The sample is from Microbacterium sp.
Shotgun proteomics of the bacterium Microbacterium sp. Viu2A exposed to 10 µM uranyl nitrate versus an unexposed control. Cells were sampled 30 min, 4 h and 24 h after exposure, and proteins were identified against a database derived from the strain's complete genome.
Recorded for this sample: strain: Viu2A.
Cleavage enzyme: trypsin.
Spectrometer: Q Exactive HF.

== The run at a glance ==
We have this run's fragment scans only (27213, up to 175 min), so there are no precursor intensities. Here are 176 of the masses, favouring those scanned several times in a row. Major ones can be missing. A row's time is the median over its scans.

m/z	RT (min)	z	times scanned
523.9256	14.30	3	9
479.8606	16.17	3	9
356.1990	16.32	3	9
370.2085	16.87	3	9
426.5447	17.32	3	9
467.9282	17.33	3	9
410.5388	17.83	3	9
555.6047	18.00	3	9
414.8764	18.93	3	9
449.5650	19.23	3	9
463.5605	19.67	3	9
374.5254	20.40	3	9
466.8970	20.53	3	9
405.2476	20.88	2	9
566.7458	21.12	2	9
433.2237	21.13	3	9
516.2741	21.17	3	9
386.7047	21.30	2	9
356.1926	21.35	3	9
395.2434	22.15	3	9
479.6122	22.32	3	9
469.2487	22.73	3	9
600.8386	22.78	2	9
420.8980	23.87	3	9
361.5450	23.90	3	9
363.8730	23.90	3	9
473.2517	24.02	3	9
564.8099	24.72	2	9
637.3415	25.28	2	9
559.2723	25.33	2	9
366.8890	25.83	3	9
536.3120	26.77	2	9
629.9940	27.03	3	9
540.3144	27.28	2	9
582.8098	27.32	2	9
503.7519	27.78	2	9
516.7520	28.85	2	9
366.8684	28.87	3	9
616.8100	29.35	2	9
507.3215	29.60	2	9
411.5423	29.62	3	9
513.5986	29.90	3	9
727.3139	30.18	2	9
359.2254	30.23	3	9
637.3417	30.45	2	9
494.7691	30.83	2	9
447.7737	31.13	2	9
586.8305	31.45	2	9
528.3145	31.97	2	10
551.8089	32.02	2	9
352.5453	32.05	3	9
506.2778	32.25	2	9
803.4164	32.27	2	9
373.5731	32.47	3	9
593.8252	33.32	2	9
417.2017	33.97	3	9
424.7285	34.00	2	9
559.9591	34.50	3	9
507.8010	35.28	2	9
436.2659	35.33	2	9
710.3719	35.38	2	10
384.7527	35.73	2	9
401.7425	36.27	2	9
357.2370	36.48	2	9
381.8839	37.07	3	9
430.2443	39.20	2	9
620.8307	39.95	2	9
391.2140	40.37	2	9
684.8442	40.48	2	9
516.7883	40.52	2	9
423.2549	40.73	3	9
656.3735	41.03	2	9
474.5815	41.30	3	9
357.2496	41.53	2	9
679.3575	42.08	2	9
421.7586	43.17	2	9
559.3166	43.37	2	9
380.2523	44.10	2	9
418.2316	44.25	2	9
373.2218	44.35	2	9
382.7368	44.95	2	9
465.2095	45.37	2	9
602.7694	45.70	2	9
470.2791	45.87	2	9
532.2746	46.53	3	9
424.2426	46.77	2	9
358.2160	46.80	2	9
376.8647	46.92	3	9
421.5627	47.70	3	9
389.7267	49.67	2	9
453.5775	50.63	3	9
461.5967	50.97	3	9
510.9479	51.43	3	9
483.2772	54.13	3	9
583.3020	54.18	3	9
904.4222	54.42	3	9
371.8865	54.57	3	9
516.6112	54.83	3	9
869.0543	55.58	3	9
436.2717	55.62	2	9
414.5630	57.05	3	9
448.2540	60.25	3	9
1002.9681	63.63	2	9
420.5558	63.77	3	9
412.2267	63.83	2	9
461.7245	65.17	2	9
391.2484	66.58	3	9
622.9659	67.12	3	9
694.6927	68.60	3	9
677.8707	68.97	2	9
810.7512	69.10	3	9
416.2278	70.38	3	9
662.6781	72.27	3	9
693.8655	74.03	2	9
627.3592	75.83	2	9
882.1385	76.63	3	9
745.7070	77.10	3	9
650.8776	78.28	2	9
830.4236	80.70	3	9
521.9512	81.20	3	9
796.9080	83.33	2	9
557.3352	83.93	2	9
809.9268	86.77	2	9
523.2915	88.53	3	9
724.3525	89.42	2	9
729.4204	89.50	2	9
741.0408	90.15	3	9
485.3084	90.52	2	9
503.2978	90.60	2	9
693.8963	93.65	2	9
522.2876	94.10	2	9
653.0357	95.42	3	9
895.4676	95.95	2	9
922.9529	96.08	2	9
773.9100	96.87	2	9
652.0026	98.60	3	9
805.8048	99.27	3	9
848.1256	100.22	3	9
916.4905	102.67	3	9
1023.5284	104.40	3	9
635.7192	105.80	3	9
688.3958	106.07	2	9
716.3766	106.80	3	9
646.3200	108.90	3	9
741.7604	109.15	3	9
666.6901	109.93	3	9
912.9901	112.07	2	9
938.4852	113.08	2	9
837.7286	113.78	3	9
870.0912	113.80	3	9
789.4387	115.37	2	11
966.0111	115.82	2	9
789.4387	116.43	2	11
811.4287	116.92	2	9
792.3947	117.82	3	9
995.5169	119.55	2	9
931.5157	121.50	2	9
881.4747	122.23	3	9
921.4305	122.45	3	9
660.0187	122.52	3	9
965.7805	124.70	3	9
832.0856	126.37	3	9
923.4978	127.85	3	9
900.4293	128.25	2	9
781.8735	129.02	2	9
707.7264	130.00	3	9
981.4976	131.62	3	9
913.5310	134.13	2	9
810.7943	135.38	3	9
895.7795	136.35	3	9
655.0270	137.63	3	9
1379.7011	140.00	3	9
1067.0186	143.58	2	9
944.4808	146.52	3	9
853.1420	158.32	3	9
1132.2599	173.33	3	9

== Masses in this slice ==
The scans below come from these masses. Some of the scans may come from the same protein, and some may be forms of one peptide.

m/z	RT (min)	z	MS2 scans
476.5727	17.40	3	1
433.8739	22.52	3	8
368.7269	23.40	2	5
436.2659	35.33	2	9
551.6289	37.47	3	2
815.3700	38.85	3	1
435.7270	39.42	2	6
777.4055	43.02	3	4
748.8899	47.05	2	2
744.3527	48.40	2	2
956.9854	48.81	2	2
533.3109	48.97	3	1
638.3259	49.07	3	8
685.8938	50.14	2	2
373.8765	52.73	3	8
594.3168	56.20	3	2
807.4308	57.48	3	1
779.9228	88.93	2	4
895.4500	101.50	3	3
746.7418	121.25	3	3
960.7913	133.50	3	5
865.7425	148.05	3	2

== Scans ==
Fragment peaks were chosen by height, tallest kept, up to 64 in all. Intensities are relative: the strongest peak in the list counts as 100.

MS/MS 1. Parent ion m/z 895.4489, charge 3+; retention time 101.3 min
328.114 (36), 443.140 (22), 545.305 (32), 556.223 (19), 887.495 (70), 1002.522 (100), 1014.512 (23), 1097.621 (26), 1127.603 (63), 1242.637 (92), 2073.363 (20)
Putative peptide: TAADVDRITAIDPDDLDGTAIAEAVR - tentative, 60% / another sequence or form - tentative, 40%
Annotated peaks: 328.114: int. DPD, 443.140: int. DPDD, 545.305: y5, 556.223: int. PDDLD, 887.495: y9, 1002.522: y10, 1014.512: b10, 1127.603: b11, 1242.637: b12

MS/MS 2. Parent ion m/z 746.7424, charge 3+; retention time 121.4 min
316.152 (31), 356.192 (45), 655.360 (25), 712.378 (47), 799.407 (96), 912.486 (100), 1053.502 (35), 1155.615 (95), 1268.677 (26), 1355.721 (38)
Putative peptide: IGNAIDSIVSLGSVLSGTHLER - good, 90%
Annotated peaks: 316.152: int. IDS, 356.192: b4, 655.360: y5, 712.378: y6, 799.407: y7, 912.486: y8, 1155.615: y11, 1268.677: y12, 1355.721: y13

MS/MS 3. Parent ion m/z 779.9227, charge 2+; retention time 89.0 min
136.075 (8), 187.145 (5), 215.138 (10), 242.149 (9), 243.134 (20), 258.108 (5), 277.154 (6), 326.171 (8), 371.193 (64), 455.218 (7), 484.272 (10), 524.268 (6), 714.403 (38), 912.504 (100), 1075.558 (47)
Putative peptide: LEQLYPTPIDELK - good, 90%
Annotated peaks: 136.075: imm Y, 215.138: a2, 242.149: int. QL, 243.134: b2, 258.108: int. EQ, 277.154: int. LY, 326.171: int. PID, 371.193: b3, 484.272: b4, 524.268: int. PTPID, 714.403: y6, 912.504: y8, 1075.558: y9

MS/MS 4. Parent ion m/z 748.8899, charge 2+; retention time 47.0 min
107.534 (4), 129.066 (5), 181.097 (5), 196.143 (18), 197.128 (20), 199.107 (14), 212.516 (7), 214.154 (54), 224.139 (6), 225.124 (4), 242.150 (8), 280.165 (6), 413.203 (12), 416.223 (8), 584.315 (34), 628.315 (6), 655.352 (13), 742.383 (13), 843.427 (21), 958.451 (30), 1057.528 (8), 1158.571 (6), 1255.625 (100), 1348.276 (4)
Putative peptide: QIPTVDTSAPAPGSR - firm, 99%
Annotated peaks: 181.097: int. PT-H2O, 199.107: int. PT, 214.154: a2, 224.139: b2-H2O, 225.124: b2-NH3, 242.150: b2, 413.203: int. PTVD, 416.223: y4, 584.315: y6, 628.315: y13²⁺, 655.352: y7, 742.383: y8, 843.427: y9, 958.451: y10, 1057.528: y11, 1158.571: y12, 1255.625: y13

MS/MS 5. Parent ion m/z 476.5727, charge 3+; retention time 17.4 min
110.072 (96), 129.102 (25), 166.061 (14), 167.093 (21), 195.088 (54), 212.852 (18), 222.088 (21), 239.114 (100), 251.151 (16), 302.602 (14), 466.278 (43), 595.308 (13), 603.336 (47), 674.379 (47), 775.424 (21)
Putative peptide: THLDDATAHYRK - good, 90%
Annotated peaks: 110.072: imm H, 129.102: y1-H2O, 239.114: b2, 251.151: int. HL, 466.278: y3, 595.308: y10²⁺, 603.336: y4, 674.379: y5, 775.424: y6

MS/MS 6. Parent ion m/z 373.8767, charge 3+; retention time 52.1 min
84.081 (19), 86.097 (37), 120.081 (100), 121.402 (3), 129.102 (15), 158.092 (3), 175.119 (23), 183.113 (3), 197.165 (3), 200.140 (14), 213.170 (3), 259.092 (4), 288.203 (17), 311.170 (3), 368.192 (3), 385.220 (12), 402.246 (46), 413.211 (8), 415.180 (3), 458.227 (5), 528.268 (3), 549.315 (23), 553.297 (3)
Putative peptide: AKEELFNLR - firm, 99%
Annotated peaks: 84.081: imm K-NH3, 86.097: imm L/I, 120.081: imm F, 158.092: y1-NH3, 175.119: y1, 183.113: b2-NH3, 200.140: b2, 259.092: int. EE, 288.203: y2, 311.170: b3-H2O, 385.220: y3-NH3, 402.246: y3, 458.227: b4, 549.315: y4, 553.297: b5-H2O

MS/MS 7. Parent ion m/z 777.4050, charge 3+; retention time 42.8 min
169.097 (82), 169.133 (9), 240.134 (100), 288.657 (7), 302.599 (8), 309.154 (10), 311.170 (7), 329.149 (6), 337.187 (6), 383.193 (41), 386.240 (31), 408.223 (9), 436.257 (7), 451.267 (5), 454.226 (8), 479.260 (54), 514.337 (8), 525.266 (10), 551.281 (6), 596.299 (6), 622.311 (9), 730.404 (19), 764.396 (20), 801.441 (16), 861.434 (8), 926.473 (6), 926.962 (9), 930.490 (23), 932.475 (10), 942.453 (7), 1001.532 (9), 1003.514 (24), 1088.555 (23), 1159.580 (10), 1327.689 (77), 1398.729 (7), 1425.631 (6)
Putative peptide: no reliable match

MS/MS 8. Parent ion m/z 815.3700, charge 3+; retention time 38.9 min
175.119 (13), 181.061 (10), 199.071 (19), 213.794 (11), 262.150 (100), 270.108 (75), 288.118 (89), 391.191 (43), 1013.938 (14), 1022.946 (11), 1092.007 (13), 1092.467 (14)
Putative peptide: [Acetyl]-SSAITGTQNEDRSEYTRDESR - tentative, 60% / another sequence or form - tentative, 40%
Annotated peaks: 175.119: y1, 199.071: b2-H2O, 262.150: y2, 270.108: b3-H2O, 288.118: b3, 391.191: y3, 1013.938: y17-NH3²⁺

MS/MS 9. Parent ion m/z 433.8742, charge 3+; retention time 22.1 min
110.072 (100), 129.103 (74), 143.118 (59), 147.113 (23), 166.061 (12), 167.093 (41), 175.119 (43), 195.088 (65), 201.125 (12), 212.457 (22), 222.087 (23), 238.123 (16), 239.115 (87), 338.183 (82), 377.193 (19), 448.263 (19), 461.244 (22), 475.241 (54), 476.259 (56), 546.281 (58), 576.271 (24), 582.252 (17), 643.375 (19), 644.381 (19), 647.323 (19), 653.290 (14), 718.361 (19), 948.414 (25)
Compared with scan 5, the neutral mass is about 128.10 Da lighter. The peaks in common include that scan's b2. Moved by the same mass: that scan's y3 to 338.183 (y2 here), y4 to 475.241 (y3 here), y5 to 546.281 (y4 here), y6 to 647.323 (y5 here).
Putative peptide: THLDDATAHYR - firm, 99%
Annotated peaks: 110.072: imm H, 175.119: y1, 238.123: y3²⁺, 239.115: b2, 338.183: y2, 475.241: y3, 546.281: y4, 582.252: b5, 647.323: y5, 653.290: b6, 718.361: y6, 948.414: y8

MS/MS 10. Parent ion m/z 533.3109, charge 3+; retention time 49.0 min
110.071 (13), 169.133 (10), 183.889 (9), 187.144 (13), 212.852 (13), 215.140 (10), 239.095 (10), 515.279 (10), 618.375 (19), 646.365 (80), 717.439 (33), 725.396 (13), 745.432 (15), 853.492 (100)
Putative peptide: ARFGTLVPVDRPAAK - tentative, 60% / another sequence or form - tentative, 40%
Annotated peaks: 187.144: int. TL-CO, 215.140: int. TL, 515.279: b5-H2O, 618.375: a6, 646.365: b6, 717.439: a7, 745.432: b7, 853.492: y8

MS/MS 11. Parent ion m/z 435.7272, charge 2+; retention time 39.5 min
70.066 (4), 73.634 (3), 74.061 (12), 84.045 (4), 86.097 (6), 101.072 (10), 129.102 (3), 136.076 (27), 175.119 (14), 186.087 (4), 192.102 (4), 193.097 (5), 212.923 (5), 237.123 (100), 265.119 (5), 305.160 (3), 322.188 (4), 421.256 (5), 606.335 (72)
Putative peptide: TYGQVFR - firm, 99%
Annotated peaks: 74.061: a1, 84.045: imm Q-NH3, 101.072: imm Q, 136.076: imm Y, 175.119: y1, 186.087: int. GQ, 237.123: a2, 265.119: b2, 305.160: y2-NH3, 322.188: y2, 421.256: y3, 606.335: y5

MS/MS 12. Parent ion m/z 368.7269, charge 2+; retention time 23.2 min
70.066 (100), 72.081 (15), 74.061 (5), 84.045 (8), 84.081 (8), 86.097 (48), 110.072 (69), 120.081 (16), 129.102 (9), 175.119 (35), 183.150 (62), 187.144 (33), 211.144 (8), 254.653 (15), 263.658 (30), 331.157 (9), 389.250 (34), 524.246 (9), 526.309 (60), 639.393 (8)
Putative peptide: unidentified

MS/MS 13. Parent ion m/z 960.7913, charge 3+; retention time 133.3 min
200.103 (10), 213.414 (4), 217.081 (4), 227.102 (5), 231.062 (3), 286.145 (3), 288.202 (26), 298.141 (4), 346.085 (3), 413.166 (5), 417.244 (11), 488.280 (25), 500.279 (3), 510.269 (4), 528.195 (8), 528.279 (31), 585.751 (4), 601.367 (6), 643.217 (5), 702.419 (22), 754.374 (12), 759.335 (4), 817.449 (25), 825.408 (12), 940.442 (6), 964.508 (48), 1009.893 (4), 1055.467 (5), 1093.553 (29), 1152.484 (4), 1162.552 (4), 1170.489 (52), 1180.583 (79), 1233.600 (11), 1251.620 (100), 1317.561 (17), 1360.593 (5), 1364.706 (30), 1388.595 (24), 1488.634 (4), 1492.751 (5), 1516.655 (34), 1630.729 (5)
Putative peptide: ERELPEADDDFAQIASEFDTIAELR - firm, 99%
Annotated peaks: 200.103: int. AQ, 217.081: int. SE, 227.102: int. PE, 231.062: int. DD, 288.202: y2, 298.141: int. PEA, 346.085: int. DDD, 413.166: int. PEAD, 417.244: y3, 488.280: y4, 500.279: a4, 510.269: b4-H2O, 528.195: int. PEADD, 528.279: b4, 585.751: b10²⁺, 601.367: y5, 643.217: int. PEADDD, 702.419: y6, 754.374: b6, 817.449: y7, 825.408: b7, 940.442: b8, 964.508: y8, 1055.467: b9, 1093.553: y9, 1152.484: b10-H2O, 1170.489: b10, 1180.583: y10, 1233.600: y22²⁺, 1251.620: y11, 1317.561: b11, 1360.593: a12, 1364.706: y12, 1388.595: b12, 1492.751: y13, 1516.655: b13

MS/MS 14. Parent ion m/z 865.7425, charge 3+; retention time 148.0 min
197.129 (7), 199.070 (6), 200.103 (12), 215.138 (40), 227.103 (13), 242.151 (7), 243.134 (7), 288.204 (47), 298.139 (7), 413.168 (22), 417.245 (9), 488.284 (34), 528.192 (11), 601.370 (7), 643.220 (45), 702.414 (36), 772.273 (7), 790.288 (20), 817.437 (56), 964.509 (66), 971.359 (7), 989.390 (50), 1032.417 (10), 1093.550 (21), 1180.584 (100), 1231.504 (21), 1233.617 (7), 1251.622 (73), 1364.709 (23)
Against scan 13, the neutral mass is about 285.15 Da lighter. The peaks in common include that scan's y5, y6, y7, y8, y9, y10, y11 and y12. Shifted by that mass: that scan's b4 to 243.134 (b2 here), b11 to 1032.417 (b9 here), b13 to 1231.504 (b11 here).
Putative peptide: ELPEADDDFAQIASEFDTIAELR - firm, 99%
Annotated peaks: 200.103: int. AQ, 215.138: a2, 227.103: int. PE, 242.151: int. QI, 243.134: b2, 288.204: y2, 298.139: int. PEA, 413.168: int. PEAD, 417.245: y3, 488.284: y4, 528.192: int. PEADD, 601.370: y5, 643.220: int. PEADDD, 702.414: y6, 817.437: y7, 964.509: y8, 1032.417: b9, 1093.550: y9, 1180.584: y10, 1231.504: b11, 1233.617: y11-H2O, 1251.622: y11, 1364.709: y12

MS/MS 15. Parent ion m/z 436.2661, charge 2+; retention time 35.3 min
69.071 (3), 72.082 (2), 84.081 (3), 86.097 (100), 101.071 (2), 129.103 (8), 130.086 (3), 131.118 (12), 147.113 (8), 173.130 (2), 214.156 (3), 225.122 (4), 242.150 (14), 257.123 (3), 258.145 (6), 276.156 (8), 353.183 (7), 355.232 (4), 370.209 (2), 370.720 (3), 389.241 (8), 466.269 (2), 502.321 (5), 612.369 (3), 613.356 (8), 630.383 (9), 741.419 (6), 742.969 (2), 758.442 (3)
Putative peptide: IQQLLEK - tentative, 50% / LQQLLEK - tentative, 50%
Mass alone cannot separate the I and L versions.
Annotated peaks, assuming the first: 84.081: imm K-NH3, 86.097: imm L/I, 101.071: imm Q, 129.103: y1-H2O, 130.086: y1-NH3, 147.113: y1, 214.156: a2, 225.122: b2-NH3, 242.150: b2, 257.123: int. QQ, 258.145: y2-H2O, 276.156: y2, 353.183: b3-NH3, 355.232: int. QLL, 370.209: b3, 370.720: y6-H2O²⁺, 389.241: y3, 466.269: b4-NH3, 502.321: y4, 612.369: y5-H2O, 613.356: y5-NH3, 630.383: y5, 741.419: y6-NH3, 758.442: y6

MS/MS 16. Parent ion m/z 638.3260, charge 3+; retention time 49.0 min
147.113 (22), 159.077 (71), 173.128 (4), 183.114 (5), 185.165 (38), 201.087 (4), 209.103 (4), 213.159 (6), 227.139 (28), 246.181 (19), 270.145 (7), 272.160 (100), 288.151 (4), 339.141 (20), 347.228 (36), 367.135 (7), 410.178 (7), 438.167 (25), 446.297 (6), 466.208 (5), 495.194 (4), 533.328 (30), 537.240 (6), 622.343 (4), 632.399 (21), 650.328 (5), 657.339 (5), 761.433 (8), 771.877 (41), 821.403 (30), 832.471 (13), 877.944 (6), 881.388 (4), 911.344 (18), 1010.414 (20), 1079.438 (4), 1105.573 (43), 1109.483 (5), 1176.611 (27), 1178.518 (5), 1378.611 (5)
Putative peptide: SALVGGDHAGSEAEVSVTVK - firm, 99%
Annotated peaks: 147.113: y1, 159.077: b2, 185.165: int. LV-CO, 201.087: int. EA, 209.103: int. HA, 213.159: int. LV, 246.181: y2, 272.160: b3, 347.228: y3, 367.135: int. GGDH, 446.297: y4, 533.328: y5, 632.399: y6, 657.339: y13²⁺, 761.433: y7, 771.877: y16²⁺, 821.403: y17²⁺, 832.471: y8, 877.944: y18²⁺, 1105.573: y11, 1176.611: y12

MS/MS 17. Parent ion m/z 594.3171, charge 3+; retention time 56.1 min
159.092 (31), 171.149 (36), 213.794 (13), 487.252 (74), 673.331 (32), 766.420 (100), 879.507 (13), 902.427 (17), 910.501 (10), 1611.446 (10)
Putative peptide: VVGRPAADITQWPNEK - good, 90%
Annotated peaks: 159.092: imm W, 171.149: a2, 487.252: y4, 673.331: y5, 766.420: b8, 879.507: b9

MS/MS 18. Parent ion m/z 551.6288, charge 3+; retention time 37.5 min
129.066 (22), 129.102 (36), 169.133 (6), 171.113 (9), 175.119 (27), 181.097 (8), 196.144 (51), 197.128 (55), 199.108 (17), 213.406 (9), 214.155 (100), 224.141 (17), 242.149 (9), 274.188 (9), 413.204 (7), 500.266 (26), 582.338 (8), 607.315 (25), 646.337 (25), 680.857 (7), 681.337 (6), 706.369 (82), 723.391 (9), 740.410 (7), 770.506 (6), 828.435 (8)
Relative to scan 4, the neutral mass is about 156.10 Da heavier. The peaks in common include scan 4's b2. Moved by the same mass, divided by the ion's charge: scan 4's y6 to 740.410 (y7 here), y13²⁺ to 706.369 (y14²⁺ here).
Putative peptide: QIPTVDTSAPAPGSRR - good, 90%
Annotated peaks: 171.113: int. PT-CO, 175.119: y1, 181.097: int. PT-H2O, 199.108: int. PT, 214.155: a2, 224.141: b2-H2O, 242.149: b2, 413.204: int. PTVD, 500.266: y10²⁺, 607.315: y12²⁺, 706.369: y14²⁺, 723.391: y7-NH3, 740.410: y7

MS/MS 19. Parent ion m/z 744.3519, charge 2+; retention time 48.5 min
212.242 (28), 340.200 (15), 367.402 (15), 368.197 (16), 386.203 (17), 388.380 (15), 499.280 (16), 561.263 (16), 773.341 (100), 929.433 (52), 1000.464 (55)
Putative peptide: ESLSAAGVPDADAER - good, 90%
Annotated peaks: 561.263: y5, 773.341: y7, 929.433: y9, 1000.464: y10

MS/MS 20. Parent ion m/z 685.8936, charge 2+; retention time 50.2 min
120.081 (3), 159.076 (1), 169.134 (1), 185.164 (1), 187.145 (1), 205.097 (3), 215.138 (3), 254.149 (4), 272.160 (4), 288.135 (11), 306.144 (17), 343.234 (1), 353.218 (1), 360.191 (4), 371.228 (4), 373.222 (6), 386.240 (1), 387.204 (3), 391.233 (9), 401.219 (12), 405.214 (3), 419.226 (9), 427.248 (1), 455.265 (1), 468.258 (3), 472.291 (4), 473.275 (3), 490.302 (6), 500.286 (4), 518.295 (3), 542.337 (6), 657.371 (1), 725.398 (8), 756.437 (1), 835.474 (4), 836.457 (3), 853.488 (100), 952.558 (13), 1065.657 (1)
Putative peptide: FGTLVPVDRPAAK - firm, 99%
Annotated peaks: 120.081: imm F, 159.076: int. GT, 187.145: int. TL-CO, 205.097: b2, 215.138: int. TL, 272.160: y3-NH3, 288.135: b3-H2O, 306.144: b3, 371.228: int. GTLV, 386.240: y4, 391.233: a4, 401.219: b4-H2O, 419.226: b4, 427.248: y8²⁺, 468.258: int. PVDR, 490.302: a5, 500.286: b5-H2O, 518.295: b5, 542.337: y5, 657.371: y6, 756.437: y7, 835.474: y8-H2O, 836.457: y8-NH3, 853.488: y8, 952.558: y9

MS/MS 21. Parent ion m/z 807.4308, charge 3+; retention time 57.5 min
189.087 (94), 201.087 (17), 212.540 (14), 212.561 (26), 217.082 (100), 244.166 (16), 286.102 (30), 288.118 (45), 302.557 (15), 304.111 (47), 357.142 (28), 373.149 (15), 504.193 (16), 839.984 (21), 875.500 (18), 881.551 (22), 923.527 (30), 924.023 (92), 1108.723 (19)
Putative peptide: SESAEAPAPVEEDKVTPLRGLPK - good, 90%
Annotated peaks: 189.087: a2, 201.087: int. AE, 217.082: b2, 244.166: y2, 286.102: b3-H2O, 288.118: int. ESA, 304.111: b3, 357.142: b4-H2O, 504.193: b5, 881.551: y8, 923.527: y17²⁺, 1108.723: y10

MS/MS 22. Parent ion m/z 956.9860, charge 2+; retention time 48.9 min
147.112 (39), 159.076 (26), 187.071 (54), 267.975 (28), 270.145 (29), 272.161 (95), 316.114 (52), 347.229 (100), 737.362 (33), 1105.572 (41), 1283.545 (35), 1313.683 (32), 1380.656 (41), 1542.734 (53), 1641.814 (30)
Same neutral mass as scan 16, at another charge and at about the same time. Recurring here: that scan's b2, b3, y1, y3 and y11.
Putative peptide: SALVGGDHAGSEAEVSVTVK - good, 90%
Annotated peaks: 147.112: y1, 159.076: b2, 272.161: b3, 347.229: y3, 737.362: b8, 1105.572: y11, 1313.683: y13, 1380.656: b15, 1542.734: y16, 1641.814: y17

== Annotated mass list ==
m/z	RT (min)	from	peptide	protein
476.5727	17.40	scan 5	THLDDATAHYRK	poxB
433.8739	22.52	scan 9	THLDDATAHYR	poxB
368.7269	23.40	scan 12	unknown	-
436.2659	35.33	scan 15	IQQLLEK (I or L uncertain)	Multifunctional oxoglutarate decarboxylase/oxoglutarate dehydrogenase thiamine pyrophosphate-binding subunit/dihydrolipoyllysine-residue succinyltransferase subunit (A0AAD3ZZE2)
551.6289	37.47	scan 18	QIPTVDTSAPAPGSRR	mltG
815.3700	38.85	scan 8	[Acetyl]-SSAITGTQNEDRSEYTRDESR (uncertain)	ABC transporter ATP-binding protein (A0AAJ5VCY7), if the peptide is right
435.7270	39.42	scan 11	TYGQVFR	Multifunctional oxoglutarate decarboxylase/oxoglutarate dehydrogenase thiamine pyrophosphate-binding subunit/dihydrolipoyllysine-residue succinyltransferase subunit (A0AAD3ZZE2)
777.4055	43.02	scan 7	unknown	-
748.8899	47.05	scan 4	QIPTVDTSAPAPGSR	mltG
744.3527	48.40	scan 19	ESLSAAGVPDADAER	mltG
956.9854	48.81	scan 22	SALVGGDHAGSEAEVSVTVK	tig
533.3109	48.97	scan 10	ARFGTLVPVDRPAAK (uncertain)	tig, if the peptide is right
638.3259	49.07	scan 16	SALVGGDHAGSEAEVSVTVK	tig
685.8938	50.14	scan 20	FGTLVPVDRPAAK	tig
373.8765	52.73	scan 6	AKEELFNLR	rpmC
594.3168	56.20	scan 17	VVGRPAADITQWPNEK	tig
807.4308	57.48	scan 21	SESAEAPAPVEEDKVTPLRGLPK	Multifunctional oxoglutarate decarboxylase/oxoglutarate dehydrogenase thiamine pyrophosphate-binding subunit/dihydrolipoyllysine-residue succinyltransferase subunit (A0AAD3ZZE2)
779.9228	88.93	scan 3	LEQLYPTPIDELK	Multifunctional oxoglutarate decarboxylase/oxoglutarate dehydrogenase thiamine pyrophosphate-binding subunit/dihydrolipoyllysine-residue succinyltransferase subunit (A0AAD3ZZE2)
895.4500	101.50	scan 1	TAADVDRITAIDPDDLDGTAIAEAVR (uncertain)	hemE, if the peptide is right
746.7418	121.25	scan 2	IGNAIDSIVSLGSVLSGTHLER	glgC
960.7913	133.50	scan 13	ERELPEADDDFAQIASEFDTIAELR	tig
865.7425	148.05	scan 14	ELPEADDDFAQIASEFDTIAELR	tig

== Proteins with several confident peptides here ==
- Scans 3, 11, 15 and 21: 4 peptides of Multifunctional oxoglutarate decarboxylase/oxoglutarate dehydrogenase thiamine pyrophosphate-binding subunit/dihydrolipoyllysine-residue succinyltransferase subunit (F6W70_06085, A0AAD3ZZE2, Microbacterium maritypicum). These scans cover residues 105-127, 571-577, 872-878 and 1142-1154 of its 1228 residues.
- Scans 4, 18 and 19: 3 peptides of Endolytic murein transglycosylase (mltG, A0AAD3X4Y1, Microbacterium maritypicum). These scans cover residues 30-45 and 353-367 of its 505 residues.
- Scans 5 and 9: 2 peptides of Pyruvate dehydrogenase [ubiquinone] (poxB, A0A4Y4B5I4, Microbacterium maritypicum). These scans cover residues 328-339 of its 574 residues.
- Scans 13, 14, 16, 17, 20 and 22: 5 peptides of Trigger factor (tig, A0AAD3X5Z6, Microbacterium maritypicum). These scans cover residues 88-103, 154-166, 219-238 and 242-266 of its 489 residues. Scan 10 may belong here too.